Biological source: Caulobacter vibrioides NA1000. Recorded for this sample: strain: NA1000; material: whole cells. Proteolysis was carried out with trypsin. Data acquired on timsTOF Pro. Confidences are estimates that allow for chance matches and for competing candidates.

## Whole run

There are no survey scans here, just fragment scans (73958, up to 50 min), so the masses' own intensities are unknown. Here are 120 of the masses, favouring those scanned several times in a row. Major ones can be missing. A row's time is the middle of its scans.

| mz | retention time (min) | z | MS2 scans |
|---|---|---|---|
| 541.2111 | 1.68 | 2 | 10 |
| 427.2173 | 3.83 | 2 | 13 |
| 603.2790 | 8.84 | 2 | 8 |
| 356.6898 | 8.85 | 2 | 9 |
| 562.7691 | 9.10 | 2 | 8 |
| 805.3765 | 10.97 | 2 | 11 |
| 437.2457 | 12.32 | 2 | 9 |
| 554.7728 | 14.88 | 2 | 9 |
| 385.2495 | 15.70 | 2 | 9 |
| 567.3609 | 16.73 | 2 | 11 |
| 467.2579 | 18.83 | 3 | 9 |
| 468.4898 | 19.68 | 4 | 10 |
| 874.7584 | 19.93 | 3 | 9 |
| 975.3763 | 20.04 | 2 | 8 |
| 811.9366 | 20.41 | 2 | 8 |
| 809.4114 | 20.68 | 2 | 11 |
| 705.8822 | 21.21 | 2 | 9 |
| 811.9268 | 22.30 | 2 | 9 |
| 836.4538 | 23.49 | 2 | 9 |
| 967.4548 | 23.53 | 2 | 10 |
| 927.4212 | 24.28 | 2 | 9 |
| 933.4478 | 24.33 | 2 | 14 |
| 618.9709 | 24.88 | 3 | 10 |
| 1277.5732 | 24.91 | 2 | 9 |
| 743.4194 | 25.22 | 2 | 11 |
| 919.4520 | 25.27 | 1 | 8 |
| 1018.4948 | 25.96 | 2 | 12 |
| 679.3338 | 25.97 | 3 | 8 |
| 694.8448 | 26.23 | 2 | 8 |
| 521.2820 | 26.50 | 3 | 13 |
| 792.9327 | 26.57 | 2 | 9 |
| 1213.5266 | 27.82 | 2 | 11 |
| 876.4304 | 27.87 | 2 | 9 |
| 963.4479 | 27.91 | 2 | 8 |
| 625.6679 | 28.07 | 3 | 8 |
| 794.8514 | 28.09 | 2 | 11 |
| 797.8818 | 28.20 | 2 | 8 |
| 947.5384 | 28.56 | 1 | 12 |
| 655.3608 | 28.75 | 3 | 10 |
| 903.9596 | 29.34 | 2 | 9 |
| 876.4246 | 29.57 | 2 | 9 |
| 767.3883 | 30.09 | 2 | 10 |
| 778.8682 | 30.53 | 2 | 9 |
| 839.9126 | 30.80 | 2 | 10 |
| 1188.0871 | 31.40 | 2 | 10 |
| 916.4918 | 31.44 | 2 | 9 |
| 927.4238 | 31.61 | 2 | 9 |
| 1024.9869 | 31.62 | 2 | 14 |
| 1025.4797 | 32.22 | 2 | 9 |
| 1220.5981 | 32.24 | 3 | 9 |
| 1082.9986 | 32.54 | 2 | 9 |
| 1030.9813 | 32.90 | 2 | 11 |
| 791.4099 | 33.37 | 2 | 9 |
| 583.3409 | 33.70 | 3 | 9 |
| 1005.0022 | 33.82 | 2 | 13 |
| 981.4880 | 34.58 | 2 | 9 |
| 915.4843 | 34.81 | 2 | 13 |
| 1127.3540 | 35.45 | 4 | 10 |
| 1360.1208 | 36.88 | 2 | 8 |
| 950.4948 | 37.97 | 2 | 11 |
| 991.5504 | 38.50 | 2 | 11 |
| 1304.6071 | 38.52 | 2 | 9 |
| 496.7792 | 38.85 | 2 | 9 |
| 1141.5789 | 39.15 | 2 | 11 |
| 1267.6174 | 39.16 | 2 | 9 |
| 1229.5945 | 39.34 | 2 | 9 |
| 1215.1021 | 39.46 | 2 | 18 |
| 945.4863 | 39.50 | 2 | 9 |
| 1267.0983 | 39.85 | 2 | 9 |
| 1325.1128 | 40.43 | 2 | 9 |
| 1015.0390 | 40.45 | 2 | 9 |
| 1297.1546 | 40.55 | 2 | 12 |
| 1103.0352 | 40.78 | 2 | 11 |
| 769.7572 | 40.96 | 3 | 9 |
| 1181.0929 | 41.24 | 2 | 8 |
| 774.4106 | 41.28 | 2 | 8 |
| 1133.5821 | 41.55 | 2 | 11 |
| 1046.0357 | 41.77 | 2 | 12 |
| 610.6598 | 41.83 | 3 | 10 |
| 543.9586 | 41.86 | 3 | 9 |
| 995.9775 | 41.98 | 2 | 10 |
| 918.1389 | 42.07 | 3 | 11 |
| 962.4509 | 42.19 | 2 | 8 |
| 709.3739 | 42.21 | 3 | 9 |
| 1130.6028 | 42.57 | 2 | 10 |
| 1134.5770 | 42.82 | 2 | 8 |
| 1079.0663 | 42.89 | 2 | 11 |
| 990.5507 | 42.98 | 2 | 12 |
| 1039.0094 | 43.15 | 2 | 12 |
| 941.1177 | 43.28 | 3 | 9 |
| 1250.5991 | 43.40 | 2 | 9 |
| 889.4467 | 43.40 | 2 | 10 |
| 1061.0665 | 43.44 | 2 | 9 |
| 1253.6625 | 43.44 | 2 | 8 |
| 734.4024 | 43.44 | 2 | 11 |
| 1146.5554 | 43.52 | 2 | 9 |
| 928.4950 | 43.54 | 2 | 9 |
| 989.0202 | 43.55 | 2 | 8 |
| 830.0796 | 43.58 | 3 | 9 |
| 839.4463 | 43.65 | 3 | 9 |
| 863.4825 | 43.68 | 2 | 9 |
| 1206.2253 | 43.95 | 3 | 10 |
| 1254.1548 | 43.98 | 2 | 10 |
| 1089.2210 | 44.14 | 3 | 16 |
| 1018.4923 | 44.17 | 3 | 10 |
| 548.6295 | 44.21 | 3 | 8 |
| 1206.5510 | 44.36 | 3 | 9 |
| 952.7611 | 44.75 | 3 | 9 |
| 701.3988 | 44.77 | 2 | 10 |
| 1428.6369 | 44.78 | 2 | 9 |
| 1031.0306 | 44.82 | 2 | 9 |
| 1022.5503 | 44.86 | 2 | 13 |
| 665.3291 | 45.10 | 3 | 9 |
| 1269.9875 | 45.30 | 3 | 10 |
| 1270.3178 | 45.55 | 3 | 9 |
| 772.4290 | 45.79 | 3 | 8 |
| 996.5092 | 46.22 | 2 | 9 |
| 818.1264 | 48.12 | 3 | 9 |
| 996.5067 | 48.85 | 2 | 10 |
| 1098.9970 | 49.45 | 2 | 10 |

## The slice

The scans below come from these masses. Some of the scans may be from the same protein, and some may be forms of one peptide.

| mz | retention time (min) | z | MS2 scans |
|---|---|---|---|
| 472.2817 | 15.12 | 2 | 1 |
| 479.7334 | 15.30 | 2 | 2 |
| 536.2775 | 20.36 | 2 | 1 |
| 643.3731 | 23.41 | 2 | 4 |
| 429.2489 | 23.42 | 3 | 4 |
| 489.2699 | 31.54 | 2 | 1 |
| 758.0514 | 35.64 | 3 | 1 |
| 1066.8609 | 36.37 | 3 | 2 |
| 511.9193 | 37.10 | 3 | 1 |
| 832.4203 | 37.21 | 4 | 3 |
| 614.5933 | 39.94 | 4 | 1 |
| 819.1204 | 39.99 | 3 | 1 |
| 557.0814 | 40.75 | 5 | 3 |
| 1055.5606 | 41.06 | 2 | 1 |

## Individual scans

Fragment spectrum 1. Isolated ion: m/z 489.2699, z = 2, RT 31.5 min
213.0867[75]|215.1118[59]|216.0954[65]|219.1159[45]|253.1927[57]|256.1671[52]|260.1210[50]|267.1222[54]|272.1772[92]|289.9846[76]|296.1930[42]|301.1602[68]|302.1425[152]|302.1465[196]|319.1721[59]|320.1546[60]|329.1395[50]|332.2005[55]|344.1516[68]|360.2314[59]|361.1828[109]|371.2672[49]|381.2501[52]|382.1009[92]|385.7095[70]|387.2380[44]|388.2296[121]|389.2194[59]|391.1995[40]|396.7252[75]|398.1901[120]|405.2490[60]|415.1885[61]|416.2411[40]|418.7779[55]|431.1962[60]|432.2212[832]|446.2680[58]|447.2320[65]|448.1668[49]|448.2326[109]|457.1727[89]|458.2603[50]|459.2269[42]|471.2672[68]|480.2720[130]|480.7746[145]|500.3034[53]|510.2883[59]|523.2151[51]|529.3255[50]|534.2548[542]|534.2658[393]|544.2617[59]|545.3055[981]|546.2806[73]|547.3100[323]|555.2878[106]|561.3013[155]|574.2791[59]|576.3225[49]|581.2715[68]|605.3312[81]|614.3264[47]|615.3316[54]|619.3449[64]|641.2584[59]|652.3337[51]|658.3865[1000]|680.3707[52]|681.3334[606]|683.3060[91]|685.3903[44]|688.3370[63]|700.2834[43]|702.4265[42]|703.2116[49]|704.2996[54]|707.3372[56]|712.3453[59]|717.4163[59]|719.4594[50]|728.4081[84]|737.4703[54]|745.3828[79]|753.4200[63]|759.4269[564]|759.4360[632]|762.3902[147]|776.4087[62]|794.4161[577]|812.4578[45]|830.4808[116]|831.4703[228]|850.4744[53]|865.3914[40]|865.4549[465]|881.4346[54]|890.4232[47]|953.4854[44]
ID: FATLIAEGR (fairly high)
Protein: D-galactose 1-dehydrogenase (CCNA_01018, A0A0H3C753)
Ions assigned: 215.1118 [y2-NH3]; 219.1159 [b2]; 302.1465 [b3-H2O]; 320.1546 [b3]; 344.1516 [y3-NH3]; 361.1828 [y3]; 415.1885 [y4-NH3]; 432.2212 [y4]; 480.2720 [p-H2O++]; 480.7746 [p-H2O++ iso1]; 545.3055 [y5]; 658.3865 [y6]; 728.4081 [b7-H2O]; 759.4360 [y7]; 812.4578 [y8-H2O]; 830.4808 [y8]
Apparently also in the isolation window: IALFSQSGR (2+, m/z 489.77): 319.1721 [y3]; 447.2320 [y4]; 534.2658 [y5]; 681.3334 [y6]; 794.4161 [y7]; 865.4549 [y8]

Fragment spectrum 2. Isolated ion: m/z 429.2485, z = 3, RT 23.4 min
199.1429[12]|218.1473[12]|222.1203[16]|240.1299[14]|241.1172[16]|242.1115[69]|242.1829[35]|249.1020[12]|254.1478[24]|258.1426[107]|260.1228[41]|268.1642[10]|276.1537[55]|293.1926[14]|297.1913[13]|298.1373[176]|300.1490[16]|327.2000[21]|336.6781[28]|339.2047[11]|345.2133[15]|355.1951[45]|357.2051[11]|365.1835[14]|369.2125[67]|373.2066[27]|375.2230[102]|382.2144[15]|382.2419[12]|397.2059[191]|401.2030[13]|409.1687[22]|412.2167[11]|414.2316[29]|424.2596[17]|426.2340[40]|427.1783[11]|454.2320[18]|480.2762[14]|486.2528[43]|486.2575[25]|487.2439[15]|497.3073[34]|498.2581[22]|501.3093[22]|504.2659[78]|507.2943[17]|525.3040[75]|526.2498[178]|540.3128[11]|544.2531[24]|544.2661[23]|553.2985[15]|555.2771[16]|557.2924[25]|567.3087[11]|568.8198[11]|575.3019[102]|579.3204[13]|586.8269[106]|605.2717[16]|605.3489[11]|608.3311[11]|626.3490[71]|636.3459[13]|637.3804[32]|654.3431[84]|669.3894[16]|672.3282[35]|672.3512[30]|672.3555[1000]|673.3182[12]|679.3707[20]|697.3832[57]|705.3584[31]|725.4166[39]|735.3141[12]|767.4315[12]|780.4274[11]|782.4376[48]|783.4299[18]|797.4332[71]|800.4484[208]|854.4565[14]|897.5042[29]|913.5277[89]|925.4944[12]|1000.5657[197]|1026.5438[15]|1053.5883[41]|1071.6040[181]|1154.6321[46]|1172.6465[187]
ID: ITASLKPAEVEK (high)
Protein: Large ribosomal subunit protein uL13 (rplM, A0A0H3C7X8)
Ions assigned: 242.1115 [internal-TAS-H2O]; 258.1426 [y2-H2O]; 260.1228 [internal-TAS]; 268.1642 [b3-H2O]; 276.1537 [y2]; 297.1913 [internal-KPA]; 298.1373 [internal-PAE]; 336.6781 [y6++]; 345.2133 [a4]; 355.1951 [b4-H2O]; 373.2066 [b4]; 375.2230 [y3]; 397.2059 [internal-PAEV]; 426.2340 [internal-KPAE]; 486.2575 [y4-H2O]; 487.2439 [y4-NH3]; 504.2659 [y4]; 526.2498 [internal-PAEVE]; 557.2924 [y5-H2O]; 575.3019 [y5]; 586.8269 [y11++]; 654.3431 [y6-H2O]; 672.3555 [y6]; 782.4376 [y7-H2O]; 783.4299 [y7-NH3]; 800.4484 [y7]; 913.5277 [y8]; 1000.5657 [y9]; 1053.5883 [y10-H2O]; 1071.6040 [y10]; 1154.6321 [y11-H2O]; 1172.6465 [y11]

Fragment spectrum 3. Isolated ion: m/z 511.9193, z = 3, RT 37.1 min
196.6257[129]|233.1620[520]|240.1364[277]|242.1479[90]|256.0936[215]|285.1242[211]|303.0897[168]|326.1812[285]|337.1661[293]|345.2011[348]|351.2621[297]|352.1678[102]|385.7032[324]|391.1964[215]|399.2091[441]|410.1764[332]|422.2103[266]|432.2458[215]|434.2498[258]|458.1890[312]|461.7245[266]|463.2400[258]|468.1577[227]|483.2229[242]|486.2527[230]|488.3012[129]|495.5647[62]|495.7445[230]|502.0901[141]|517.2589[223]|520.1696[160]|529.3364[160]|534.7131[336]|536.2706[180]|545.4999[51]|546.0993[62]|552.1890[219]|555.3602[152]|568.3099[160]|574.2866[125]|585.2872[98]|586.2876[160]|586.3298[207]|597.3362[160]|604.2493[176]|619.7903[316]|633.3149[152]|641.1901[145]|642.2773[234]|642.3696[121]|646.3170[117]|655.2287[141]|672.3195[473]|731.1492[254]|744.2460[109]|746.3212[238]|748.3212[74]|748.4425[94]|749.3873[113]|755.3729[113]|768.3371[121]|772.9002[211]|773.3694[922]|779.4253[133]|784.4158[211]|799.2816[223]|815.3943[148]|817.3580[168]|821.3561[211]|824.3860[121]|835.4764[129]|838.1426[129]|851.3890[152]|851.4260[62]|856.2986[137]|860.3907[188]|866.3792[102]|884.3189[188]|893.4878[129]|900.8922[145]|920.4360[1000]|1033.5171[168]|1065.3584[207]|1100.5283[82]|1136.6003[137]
ID: DQGVTLFTSWHSR (high)
Protein: D-galactose 1-dehydrogenase (CCNA_01018, A0A0H3C753)
Ions assigned: 399.2091 [y3]; 483.2229 [b5-H2O]; 517.2589 [y8++]; 585.2872 [y4]; 672.3195 [y5]; 773.3694 [y6]; 920.4360 [y7]; 1033.5171 [y8]

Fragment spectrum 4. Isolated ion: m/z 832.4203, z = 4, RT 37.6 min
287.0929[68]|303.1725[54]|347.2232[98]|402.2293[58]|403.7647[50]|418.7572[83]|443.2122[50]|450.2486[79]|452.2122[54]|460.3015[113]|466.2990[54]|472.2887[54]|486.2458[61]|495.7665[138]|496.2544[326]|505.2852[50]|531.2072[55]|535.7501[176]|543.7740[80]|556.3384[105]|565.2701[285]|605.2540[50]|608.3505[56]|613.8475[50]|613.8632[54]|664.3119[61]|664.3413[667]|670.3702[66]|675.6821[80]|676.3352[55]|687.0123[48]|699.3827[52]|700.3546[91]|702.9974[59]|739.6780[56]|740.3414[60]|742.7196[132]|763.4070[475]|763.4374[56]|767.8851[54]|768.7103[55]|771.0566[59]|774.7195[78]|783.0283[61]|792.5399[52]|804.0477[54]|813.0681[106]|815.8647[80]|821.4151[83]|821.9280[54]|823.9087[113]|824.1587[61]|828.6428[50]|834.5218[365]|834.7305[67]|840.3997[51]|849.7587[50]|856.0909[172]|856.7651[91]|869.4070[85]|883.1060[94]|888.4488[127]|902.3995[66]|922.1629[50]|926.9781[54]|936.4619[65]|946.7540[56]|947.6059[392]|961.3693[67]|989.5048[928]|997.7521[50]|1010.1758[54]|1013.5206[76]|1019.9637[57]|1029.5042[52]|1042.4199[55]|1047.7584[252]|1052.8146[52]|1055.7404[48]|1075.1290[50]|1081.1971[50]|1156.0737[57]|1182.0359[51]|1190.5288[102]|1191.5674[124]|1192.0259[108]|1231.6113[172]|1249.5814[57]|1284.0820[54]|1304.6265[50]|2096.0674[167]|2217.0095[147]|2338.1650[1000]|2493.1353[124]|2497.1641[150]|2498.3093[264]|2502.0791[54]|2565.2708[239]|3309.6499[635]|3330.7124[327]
ID: KQLTHLLIYNN(deam)GEHPHQAQNPEVVDFAGR (fairly high) or KQLTHLLIYN(deam)NGEHPHQAQNPEVVDFAGR (very low)
Protein: Large ribosomal subunit protein uL13 (rplM, A0A0H3C7X8)
Ions assigned (top candidate): 303.1725 [y3]; 443.2122 [internal-EVVD]; 450.2486 [y4]; 486.2458 [y9-H2O++]; 543.7740 [y10-NH3++]; 565.2701 [y5]; 608.3505 [b5]; 664.3413 [y6]; 670.3702 [b11++]; 675.6821 [b17+++]; 739.6780 [y20+++]; 763.4070 [y7]; 823.9087 [y15-H2O++]; 834.5218 [b7]; 869.4070 [y23+++]; 888.4488 [b23+++]; 947.6059 [b8]; 989.5048 [y9]; 1182.0359 [y21-NH3++]; 1190.5288 [y21++]; 1231.6113 [y11]; 2096.0674 [b18]; 2217.0095 [y20]; 2338.1650 [b20]; 2493.1353 [y22]

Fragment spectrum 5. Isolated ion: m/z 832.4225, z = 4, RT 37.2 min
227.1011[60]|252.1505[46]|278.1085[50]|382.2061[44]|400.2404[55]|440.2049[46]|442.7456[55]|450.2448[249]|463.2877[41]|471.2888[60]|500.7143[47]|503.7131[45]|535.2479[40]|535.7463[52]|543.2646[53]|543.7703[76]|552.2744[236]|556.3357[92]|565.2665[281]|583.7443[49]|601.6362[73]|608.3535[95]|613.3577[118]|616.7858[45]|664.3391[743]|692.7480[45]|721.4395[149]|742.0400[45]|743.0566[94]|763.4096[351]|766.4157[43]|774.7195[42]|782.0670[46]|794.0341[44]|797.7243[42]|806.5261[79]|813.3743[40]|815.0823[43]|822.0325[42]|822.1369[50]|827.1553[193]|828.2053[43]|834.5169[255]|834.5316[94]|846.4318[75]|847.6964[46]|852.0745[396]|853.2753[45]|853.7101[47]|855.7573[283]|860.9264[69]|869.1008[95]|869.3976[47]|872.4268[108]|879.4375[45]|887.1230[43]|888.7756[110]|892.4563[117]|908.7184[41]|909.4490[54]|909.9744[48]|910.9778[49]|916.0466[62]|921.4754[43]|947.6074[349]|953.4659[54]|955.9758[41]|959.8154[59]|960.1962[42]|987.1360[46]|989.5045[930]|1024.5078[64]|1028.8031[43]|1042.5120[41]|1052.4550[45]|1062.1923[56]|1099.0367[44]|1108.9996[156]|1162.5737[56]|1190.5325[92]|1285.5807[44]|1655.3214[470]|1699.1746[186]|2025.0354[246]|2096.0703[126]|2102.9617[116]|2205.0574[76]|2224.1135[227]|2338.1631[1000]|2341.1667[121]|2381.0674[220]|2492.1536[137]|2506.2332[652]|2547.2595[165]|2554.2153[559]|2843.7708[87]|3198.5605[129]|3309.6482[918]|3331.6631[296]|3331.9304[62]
The same precursor as scan 4 and at about the same time. The peaks in common include scan 4's b18, b20, y4, y5, y6, y7, y9 and y21++.
ID: KQLTHLLIYNN(deam)GEHPHQAQNPEVVDFAGR (low) or KQLTHLLIYN(deam)NGEHPHQAQNPEVVDFAGR (very low) or KQLTHLLIYNNGEHPHQ(deam)AQNPEVVDFAGR (very low)
Protein: Large ribosomal subunit protein uL13 (rplM, A0A0H3C7X8)
Ions assigned (top candidate): 227.1011 [internal-PE]; 382.2061 [y7++]; 450.2448 [y4]; 471.2888 [b4]; 543.2646 [y10-H2O++]; 543.7703 [y10-NH3++]; 552.2744 [y10++]; 565.2665 [y5]; 608.3535 [b5]; 664.3391 [y6]; 721.4395 [b6]; 742.0400 [b19+++]; 763.4096 [y7]; 794.0341 [y21+++]; 806.5261 [a7]; 834.5169 [b7]; 892.4563 [y8]; 921.4754 [b24+++]; 947.6074 [b8]; 959.8154 [b25+++]; 989.5045 [y9]; 1108.9996 [y20++]; 1190.5325 [y21++]; 2025.0354 [b17]; 2096.0703 [b18]; 2102.9617 [y19]; 2224.1135 [b19]; 2338.1631 [b20]; 2547.2595 [b22-NH3]; 3198.5605 [y28]

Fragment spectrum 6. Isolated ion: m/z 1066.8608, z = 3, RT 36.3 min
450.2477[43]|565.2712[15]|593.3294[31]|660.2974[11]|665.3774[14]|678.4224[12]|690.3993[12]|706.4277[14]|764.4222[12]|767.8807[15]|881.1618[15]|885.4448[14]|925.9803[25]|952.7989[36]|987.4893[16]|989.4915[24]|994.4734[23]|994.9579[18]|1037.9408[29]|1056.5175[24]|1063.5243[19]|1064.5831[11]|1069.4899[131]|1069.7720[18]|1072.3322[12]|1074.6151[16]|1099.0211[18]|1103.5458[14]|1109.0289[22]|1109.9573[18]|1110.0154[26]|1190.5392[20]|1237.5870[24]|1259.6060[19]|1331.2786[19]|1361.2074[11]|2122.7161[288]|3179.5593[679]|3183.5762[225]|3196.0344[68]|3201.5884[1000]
Against scan 4, the neutral mass is about 128.09 Da lighter. Recurring here: scan 4's y4, y5, y9 and y21++. Moved by the same mass: scan 4's b7 to 706.4277 (b6 here).
ID: QLTHLLIYNN(deam)GEHPHQAQNPEVVDFAGR (medium) or QLTHLLIYN(deam)NGEHPHQAQNPEVVDFAGR (very low)
Protein: Large ribosomal subunit protein uL13 (rplM, A0A0H3C7X8)
Ions assigned (top candidate): 450.2477 [y4]; 565.2712 [y5]; 593.3294 [b5]; 706.4277 [b6]; 767.8807 [b13++]; 952.7989 [y25+++]; 989.4915 [y9]; 994.4734 [y18++]; 1103.5458 [y10]; 1109.0289 [y20++]; 1190.5392 [y21++]; 1259.6060 [b22-NH3++]

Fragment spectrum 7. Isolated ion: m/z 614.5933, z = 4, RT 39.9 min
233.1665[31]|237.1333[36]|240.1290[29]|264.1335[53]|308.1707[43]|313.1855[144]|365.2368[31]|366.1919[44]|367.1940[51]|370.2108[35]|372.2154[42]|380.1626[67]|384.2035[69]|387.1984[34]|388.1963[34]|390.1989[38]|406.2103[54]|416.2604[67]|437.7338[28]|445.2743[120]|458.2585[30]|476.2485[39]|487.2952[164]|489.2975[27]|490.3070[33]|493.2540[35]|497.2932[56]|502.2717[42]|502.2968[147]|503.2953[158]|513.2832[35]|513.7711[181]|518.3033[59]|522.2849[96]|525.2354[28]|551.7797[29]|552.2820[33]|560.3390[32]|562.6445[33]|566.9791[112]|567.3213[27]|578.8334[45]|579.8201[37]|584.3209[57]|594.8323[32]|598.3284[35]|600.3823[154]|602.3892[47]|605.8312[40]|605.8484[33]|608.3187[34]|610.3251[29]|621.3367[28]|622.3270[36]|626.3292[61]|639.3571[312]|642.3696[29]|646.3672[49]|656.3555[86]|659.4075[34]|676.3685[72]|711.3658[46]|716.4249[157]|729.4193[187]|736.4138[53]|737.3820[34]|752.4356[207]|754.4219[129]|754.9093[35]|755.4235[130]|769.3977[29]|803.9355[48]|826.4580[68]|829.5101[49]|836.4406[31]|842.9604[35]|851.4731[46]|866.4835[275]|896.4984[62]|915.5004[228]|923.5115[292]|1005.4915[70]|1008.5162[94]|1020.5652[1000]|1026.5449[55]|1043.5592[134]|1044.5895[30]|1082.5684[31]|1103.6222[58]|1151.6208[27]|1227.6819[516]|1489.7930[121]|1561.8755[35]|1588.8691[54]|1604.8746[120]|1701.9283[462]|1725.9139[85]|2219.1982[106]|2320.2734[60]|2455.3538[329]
ID: HVFLEKPPGVTVGEVHELAAVAR (high)
Protein: D-galactose 1-dehydrogenase (CCNA_01018, A0A0H3C753)
Ions assigned: 237.1333 [b2]; 313.1855 [internal-AAVA]; 366.1919 [b3-H2O]; 384.2035 [b3]; 390.1989 [internal-FLE]; 416.2604 [y4]; 487.2952 [y5]; 497.2932 [b4]; 594.8323 [b11-NH3++]; 600.3823 [y6]; 608.3187 [b5-H2O]; 610.3251 [p-NH3++++]; 626.3292 [b5]; 676.3685 [y13++]; 729.4193 [y7]; 736.4138 [b6-H2O]; 737.3820 [b14-NH3++]; 754.4219 [b6]; 842.9604 [y17-NH3++]; 851.4731 [b7]; 866.4835 [y8]; 915.5004 [y18++]; 1020.5652 [b19++]; 1151.6208 [y11]; 1489.7930 [y15-H2O]; 1604.8746 [y16]; 1701.9283 [y17]; 2219.1982 [y21]; 2455.3538 [p]

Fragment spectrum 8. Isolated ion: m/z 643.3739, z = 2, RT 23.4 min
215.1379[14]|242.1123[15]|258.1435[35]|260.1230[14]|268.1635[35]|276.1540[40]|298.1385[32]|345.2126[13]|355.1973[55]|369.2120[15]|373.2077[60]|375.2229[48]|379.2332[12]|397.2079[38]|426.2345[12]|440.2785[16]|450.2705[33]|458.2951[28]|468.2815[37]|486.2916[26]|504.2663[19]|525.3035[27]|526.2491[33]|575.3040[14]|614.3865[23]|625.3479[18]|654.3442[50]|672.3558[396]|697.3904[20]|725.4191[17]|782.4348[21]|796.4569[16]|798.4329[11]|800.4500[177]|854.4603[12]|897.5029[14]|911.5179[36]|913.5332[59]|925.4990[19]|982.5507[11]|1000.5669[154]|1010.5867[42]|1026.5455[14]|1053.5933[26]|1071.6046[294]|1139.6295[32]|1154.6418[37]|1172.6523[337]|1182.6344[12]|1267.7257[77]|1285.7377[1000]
The same neutral mass as scan 2, in a different charge state and at about the same time. Shared peaks include that scan's y4, y5, y6, y7, y8, y9, y10 and y11.
ID: ITASLKPAEVEK (high)
Protein: Large ribosomal subunit protein uL13 (rplM, A0A0H3C7X8)
Ions assigned: 215.1379 [b2]; 242.1123 [internal-TAS-H2O]; 258.1435 [y2-H2O]; 260.1230 [internal-TAS]; 268.1635 [b3-H2O]; 276.1540 [y2]; 298.1385 [internal-PAE]; 345.2126 [a4]; 355.1973 [b4-H2O]; 373.2077 [b4]; 375.2229 [y3]; 397.2079 [internal-PAEV]; 426.2345 [internal-KPAE]; 458.2951 [a5]; 468.2815 [b5-H2O]; 486.2916 [b5]; 504.2663 [y4]; 526.2491 [internal-PAEVE]; 575.3040 [y5]; 614.3865 [b6]; 654.3442 [y6-H2O]; 672.3558 [y6]; 782.4348 [y7-H2O]; 800.4500 [y7]; 911.5179 [b9]; 913.5332 [y8]; 982.5507 [y9-H2O]; 1000.5669 [y9]; 1010.5867 [b10]; 1053.5933 [y10-H2O]; 1071.6046 [y10]; 1139.6295 [b11]; 1154.6418 [y11-H2O]; 1172.6523 [y11]; 1285.7377 [p]

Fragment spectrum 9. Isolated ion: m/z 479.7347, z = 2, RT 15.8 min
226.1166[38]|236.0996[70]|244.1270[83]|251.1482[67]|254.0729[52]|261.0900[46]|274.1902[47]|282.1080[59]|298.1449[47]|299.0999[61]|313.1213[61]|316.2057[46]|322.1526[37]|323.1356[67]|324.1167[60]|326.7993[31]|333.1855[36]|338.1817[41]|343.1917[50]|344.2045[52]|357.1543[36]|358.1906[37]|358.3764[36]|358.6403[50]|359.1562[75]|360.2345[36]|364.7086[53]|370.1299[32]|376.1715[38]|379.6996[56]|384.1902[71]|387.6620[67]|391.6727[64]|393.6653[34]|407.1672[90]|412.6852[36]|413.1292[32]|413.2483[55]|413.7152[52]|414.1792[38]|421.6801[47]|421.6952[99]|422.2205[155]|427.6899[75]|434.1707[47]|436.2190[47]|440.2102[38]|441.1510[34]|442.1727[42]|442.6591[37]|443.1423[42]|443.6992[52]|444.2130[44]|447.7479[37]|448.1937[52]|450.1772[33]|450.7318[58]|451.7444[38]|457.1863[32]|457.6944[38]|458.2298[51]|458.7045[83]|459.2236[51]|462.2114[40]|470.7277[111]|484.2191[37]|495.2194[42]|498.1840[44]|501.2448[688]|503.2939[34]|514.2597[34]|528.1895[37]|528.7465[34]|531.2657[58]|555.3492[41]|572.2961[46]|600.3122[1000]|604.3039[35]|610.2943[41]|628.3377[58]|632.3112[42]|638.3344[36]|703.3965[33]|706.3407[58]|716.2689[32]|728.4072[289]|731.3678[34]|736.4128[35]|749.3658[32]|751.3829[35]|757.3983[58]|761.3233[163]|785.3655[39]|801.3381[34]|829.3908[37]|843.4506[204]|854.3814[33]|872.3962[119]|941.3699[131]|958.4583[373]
ID: DDKVYYR (high)
Protein: Large ribosomal subunit protein uL13 (rplM, A0A0H3C7X8)
Ions assigned: 338.1817 [y2]; 359.1562 [b3]; 364.7086 [y5++]; 422.2205 [y6++]; 440.2102 [b4-H2O]; 470.7277 [p-H2O++]; 484.2191 [y3-NH3]; 501.2448 [y3]; 600.3122 [y4]; 728.4072 [y5]; 958.4583 [p]

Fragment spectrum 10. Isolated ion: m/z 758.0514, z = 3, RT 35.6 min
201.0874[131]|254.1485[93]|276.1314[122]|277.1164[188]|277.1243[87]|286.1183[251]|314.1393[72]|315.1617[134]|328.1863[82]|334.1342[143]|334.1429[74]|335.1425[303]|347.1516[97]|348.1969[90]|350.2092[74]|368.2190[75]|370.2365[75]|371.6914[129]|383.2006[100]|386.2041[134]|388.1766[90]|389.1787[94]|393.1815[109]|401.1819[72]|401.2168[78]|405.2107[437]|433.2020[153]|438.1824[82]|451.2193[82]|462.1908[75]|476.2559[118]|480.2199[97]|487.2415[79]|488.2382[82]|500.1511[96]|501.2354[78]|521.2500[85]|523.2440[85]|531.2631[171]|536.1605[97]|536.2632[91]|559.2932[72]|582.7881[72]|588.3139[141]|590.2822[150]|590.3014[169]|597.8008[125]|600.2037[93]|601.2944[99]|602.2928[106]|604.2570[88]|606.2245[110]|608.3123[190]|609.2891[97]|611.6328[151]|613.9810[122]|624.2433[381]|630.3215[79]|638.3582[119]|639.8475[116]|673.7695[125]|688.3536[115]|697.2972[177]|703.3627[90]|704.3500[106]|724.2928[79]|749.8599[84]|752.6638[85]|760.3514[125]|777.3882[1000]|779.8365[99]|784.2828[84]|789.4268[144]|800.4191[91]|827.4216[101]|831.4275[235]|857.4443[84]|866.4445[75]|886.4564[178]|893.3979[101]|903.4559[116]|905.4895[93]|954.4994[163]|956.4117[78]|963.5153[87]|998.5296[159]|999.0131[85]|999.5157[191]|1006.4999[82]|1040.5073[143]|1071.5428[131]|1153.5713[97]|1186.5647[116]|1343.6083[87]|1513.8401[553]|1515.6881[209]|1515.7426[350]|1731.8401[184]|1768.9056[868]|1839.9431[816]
ID: FEGVAPGAYAVAVSHDLNGNRK (fairly high)
Protein: DUF2141 domain-containing protein (CCNA_02423, A0A0H3CC23)
Ions assigned: 277.1164 [b2]; 334.1429 [b3]; 389.1787 [internal-PGAY]; 405.2107 [a4]; 433.2020 [b4]; 480.2199 [internal-HDLN]; 588.3139 [y5]; 601.2944 [b6]; 777.3882 [b16-H2O++]; 827.4216 [y16-H2O++]; 998.5296 [y20++]; 1040.5073 [y9]; 1768.9056 [y17]; 1839.9431 [y18]

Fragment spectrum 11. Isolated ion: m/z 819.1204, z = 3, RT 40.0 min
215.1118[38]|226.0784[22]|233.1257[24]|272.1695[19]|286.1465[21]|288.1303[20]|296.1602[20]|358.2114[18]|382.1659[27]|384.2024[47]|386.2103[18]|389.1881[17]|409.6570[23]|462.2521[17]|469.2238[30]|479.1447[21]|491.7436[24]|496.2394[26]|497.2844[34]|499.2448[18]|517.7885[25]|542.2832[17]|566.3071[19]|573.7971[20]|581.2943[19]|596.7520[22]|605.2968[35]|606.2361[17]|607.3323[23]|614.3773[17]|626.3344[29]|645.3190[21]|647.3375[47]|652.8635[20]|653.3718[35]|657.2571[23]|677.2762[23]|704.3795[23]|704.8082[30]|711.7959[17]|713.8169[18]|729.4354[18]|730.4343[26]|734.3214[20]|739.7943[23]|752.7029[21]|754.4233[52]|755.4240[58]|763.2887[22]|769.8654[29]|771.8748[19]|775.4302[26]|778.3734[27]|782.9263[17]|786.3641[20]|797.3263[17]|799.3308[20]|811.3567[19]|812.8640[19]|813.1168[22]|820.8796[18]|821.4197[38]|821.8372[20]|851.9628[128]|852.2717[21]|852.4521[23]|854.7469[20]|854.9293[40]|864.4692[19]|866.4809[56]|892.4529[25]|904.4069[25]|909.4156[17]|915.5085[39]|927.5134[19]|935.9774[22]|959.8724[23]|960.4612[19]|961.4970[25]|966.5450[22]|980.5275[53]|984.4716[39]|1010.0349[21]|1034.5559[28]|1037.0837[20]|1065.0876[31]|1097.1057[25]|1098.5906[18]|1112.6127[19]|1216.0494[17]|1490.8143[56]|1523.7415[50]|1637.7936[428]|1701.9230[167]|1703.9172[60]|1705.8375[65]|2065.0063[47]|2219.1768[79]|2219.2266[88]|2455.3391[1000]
Same neutral mass as scan 7, in a different charge state and at about the same time. Recurring here: scan 7's b4, b5, b6, y7, y8, y17, y18++ and y21.
ID: HVFLEKPPGVTVGEVHELAAVAR (fairly high)
Protein: D-galactose 1-dehydrogenase (CCNA_01018, A0A0H3C753)
Ions assigned: 384.2024 [b3]; 497.2844 [b4]; 626.3344 [b5]; 652.8635 [b12++]; 729.4354 [y7]; 754.4233 [b6]; 813.1168 [p-H2O+++]; 866.4809 [y8]; 915.5085 [y18++]; 1097.1057 [b21-NH3++]; 1490.8143 [b14]; 1701.9230 [y17]; 2219.2266 [y21]; 2455.3391 [p]

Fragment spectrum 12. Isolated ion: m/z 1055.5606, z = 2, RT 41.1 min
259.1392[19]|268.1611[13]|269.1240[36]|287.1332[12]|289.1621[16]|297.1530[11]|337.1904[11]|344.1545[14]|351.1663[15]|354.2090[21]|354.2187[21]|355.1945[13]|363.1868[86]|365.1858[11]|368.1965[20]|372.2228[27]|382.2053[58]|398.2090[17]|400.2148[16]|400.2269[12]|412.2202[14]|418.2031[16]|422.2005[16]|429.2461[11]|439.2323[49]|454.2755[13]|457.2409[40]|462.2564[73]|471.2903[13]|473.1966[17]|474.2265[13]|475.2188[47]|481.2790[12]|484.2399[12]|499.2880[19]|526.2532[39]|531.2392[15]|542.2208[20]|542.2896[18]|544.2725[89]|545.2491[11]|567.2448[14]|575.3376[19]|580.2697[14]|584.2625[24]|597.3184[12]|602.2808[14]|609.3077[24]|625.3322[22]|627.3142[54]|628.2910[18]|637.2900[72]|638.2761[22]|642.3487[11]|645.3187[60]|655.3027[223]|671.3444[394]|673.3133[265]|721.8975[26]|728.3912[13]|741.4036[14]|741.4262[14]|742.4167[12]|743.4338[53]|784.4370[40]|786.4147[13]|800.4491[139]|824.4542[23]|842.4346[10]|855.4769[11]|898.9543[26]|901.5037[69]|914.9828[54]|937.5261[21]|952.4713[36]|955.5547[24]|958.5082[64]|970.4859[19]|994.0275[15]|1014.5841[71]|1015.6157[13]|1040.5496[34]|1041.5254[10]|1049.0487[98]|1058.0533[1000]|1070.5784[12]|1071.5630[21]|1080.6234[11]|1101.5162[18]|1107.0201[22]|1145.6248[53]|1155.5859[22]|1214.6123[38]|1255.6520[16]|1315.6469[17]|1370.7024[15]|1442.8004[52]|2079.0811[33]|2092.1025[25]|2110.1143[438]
ID: LSLGGAELTIDGQAIPVGENR (fairly high)
Protein: D-galactose 1-dehydrogenase (CCNA_01018, A0A0H3C753)
Ions assigned: 289.1621 [y2]; 418.2031 [y3]; 471.2903 [a6]; 475.2188 [y4]; 481.2790 [b6-H2O]; 499.2880 [b6]; 671.3444 [y6]; 741.4036 [b8]; 784.4370 [y7]; 824.4542 [b9-H2O]; 855.4769 [y8]; 898.9543 [y18++]; 937.5261 [b10-H2O]; 955.5547 [b10]; 1040.5496 [y10]; 1070.5784 [b11]; 1155.5859 [y11]; 1255.6520 [b13]; 2110.1143 [p]

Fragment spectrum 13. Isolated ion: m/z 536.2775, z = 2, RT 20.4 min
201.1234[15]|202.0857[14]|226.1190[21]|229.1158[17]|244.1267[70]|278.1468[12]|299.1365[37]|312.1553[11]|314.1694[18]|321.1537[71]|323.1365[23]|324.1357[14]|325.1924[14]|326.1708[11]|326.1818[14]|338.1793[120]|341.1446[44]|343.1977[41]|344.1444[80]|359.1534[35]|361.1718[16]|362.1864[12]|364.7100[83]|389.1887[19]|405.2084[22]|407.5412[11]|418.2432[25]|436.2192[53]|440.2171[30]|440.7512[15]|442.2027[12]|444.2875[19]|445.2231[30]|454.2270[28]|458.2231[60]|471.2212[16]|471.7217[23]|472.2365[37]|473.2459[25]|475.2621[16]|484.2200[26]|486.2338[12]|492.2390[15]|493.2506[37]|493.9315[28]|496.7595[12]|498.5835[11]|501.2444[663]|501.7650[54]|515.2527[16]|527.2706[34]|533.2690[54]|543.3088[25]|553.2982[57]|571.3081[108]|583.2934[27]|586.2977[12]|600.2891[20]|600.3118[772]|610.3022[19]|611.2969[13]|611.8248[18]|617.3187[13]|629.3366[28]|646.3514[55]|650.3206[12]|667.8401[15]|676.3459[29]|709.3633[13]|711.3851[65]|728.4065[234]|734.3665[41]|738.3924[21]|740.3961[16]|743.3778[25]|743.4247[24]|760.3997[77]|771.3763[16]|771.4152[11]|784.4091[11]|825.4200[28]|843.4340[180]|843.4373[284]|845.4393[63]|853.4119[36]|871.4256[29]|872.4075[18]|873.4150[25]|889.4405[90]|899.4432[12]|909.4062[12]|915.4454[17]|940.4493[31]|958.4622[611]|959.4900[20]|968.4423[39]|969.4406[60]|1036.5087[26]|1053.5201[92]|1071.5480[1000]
Compared with scan 9, the neutral mass is about 113.09 Da heavier. Shared peaks include that scan's y2, y3, y4, y5 and y5++. Shifted by that mass: scan 9's b3 to 472.2365 (b4 here).
ID: LDDKVYYR (high)
Protein: Large ribosomal subunit protein uL13 (rplM, A0A0H3C7X8)
Ions assigned: 201.1234 [a2]; 229.1158 [b2]; 244.1267 [internal-DK]; 321.1537 [y2-NH3]; 338.1793 [y2]; 343.1977 [internal-DKV]; 344.1444 [b3]; 359.1534 [internal-DDK]; 364.7100 [y5++]; 440.2171 [b7-H2O++]; 454.2270 [b4-H2O]; 458.2231 [internal-DDKV]; 471.2212 [y7-NH3++]; 472.2365 [b4]; 484.2200 [y3-NH3]; 501.2444 [y3]; 527.2706 [p-H2O++]; 543.3088 [a5]; 553.2982 [b5-H2O]; 571.3081 [b5]; 583.2934 [y4-NH3]; 600.3118 [y4]; 711.3851 [y5-NH3]; 728.4065 [y5]; 734.3665 [b6]; 825.4200 [y6-H2O]; 843.4373 [y6]; 940.4493 [y7-H2O]; 958.4622 [y7]; 1071.5480 [p]

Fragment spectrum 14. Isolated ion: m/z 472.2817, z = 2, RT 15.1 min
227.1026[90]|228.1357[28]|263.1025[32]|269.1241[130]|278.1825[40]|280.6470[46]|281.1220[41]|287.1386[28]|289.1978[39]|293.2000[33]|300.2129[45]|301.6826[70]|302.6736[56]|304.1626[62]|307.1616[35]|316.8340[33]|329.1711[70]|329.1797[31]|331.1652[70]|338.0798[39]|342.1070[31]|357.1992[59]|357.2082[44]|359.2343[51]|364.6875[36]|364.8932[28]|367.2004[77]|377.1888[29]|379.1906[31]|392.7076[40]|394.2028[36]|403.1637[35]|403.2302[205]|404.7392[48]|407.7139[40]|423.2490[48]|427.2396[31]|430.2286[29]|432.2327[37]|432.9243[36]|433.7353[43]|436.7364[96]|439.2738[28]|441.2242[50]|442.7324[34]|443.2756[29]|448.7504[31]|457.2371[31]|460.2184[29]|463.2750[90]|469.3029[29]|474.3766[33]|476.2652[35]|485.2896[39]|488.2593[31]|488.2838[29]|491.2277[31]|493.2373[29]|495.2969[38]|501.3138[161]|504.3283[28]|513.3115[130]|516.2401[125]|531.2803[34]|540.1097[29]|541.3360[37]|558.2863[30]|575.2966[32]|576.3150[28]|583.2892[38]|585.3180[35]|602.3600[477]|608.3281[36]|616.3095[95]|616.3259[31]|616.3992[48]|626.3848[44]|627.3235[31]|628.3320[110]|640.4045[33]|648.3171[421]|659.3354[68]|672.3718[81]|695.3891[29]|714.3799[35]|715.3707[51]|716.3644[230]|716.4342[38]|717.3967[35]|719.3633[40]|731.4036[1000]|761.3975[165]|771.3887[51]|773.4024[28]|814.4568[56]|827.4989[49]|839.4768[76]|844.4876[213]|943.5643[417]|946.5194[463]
ID: VLEKAVER (fairly high)
Protein: Large ribosomal subunit protein uL13 (rplM, A0A0H3C7X8)
Ions assigned: 287.1386 [y2-NH3]; 301.6826 [y5++]; 304.1626 [y2]; 329.1797 [internal-EKA]; 357.1992 [y6-H2O++]; 403.2302 [y3]; 457.2371 [y4-NH3]; 463.2750 [p-H2O++]; 541.3360 [b5]; 602.3600 [y5]; 640.4045 [b6]; 714.3799 [y6-NH3]; 731.4036 [y6]; 844.4876 [y7]

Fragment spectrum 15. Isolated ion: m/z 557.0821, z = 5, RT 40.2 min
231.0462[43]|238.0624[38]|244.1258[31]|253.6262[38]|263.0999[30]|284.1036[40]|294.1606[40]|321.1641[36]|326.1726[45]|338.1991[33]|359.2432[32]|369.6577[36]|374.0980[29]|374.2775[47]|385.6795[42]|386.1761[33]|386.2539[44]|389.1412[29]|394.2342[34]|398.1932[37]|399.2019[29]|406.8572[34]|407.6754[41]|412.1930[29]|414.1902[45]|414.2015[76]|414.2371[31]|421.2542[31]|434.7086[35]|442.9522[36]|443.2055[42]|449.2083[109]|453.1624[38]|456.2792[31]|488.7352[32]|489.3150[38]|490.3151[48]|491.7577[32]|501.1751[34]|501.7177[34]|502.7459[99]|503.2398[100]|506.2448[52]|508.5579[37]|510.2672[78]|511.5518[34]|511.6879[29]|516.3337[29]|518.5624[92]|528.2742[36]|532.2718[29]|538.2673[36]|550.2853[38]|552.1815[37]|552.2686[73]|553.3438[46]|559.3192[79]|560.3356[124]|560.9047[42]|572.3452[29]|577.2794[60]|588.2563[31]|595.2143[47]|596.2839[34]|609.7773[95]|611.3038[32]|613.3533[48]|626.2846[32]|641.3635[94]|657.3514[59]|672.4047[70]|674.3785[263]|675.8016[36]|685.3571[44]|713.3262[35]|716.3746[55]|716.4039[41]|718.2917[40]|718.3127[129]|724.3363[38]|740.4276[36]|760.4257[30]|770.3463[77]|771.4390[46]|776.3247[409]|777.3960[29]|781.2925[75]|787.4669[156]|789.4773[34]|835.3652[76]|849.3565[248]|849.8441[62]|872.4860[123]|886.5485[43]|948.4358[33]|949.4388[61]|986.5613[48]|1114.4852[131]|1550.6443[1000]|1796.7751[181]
ID: HRPDYTPHVDC(cam)GDFVVVINADKVK (high)
Protein: Large ribosomal subunit protein uL13 (rplM, A0A0H3C7X8)
Ions assigned: 244.1258 [internal-DK]; 253.6262 [b4++]; 263.0999 [internal-DF]; 374.2775 [y3]; 385.6795 [b6++]; 394.2342 [y7++]; 406.8572 [b10+++]; 502.7459 [b8++]; 506.2448 [b4]; 552.2686 [b9++]; 560.3356 [y5]; 609.7773 [b10++]; 657.3514 [y6-NH3]; 674.3785 [y6]; 718.3127 [b12++]; 770.3463 [b6]; 787.4669 [y7]; 849.3565 [b14++]; 886.5485 [y8]; 948.4358 [b16++]; 1550.6443 [b13]; 1796.7751 [b15]

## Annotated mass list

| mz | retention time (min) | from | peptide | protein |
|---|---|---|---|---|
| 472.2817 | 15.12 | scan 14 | VLEKAVER | rplM |
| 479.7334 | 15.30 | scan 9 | DDKVYYR | rplM |
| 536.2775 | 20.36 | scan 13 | LDDKVYYR | rplM |
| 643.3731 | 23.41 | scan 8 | ITASLKPAEVEK | rplM |
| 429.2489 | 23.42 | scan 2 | ITASLKPAEVEK | rplM |
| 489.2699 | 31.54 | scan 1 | FATLIAEGR | D-galactose 1-dehydrogenase (A0A0H3C753) |
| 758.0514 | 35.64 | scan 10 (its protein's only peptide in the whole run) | FEGVAPGAYAVAVSHDLNGNRK | DUF2141 domain-containing protein (A0A0H3CC23) (rests on one peptide) |
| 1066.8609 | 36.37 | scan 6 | QLTHLLIYNN(deam)GEHPHQAQNPEVVDFAGR (site uncertain) | rplM |
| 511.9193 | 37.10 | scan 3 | DQGVTLFTSWHSR | D-galactose 1-dehydrogenase (A0A0H3C753) |
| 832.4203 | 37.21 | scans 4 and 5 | KQLTHLLIYNN(deam)GEHPHQAQNPEVVDFAGR (site uncertain) | rplM |
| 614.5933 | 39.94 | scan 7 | HVFLEKPPGVTVGEVHELAAVAR | D-galactose 1-dehydrogenase (A0A0H3C753) |
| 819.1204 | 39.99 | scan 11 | HVFLEKPPGVTVGEVHELAAVAR | D-galactose 1-dehydrogenase (A0A0H3C753) |
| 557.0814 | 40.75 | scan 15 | HRPDYTPHVDC(cam)GDFVVVINADKVK | rplM |
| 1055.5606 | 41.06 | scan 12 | LSLGGAELTIDGQAIPVGENR | D-galactose 1-dehydrogenase (A0A0H3C753) |

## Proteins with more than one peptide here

- Scans 1, 3, 7, 11 and 12: 4 peptides of D-galactose 1-dehydrogenase (CCNA_01018, A0A0H3C753). These scans cover residues 84-119, 242-262 and 271-279 of its 307 residues.
- Scans 2, 4, 5, 6, 8, 9, 13, 14 and 15: 7 peptides of Large ribosomal subunit protein uL13 (rplM, A0A0H3C7X8). These scans cover residues 4-15, 42-65, 71-78, 103-110 and 121-149 of its 157 residues.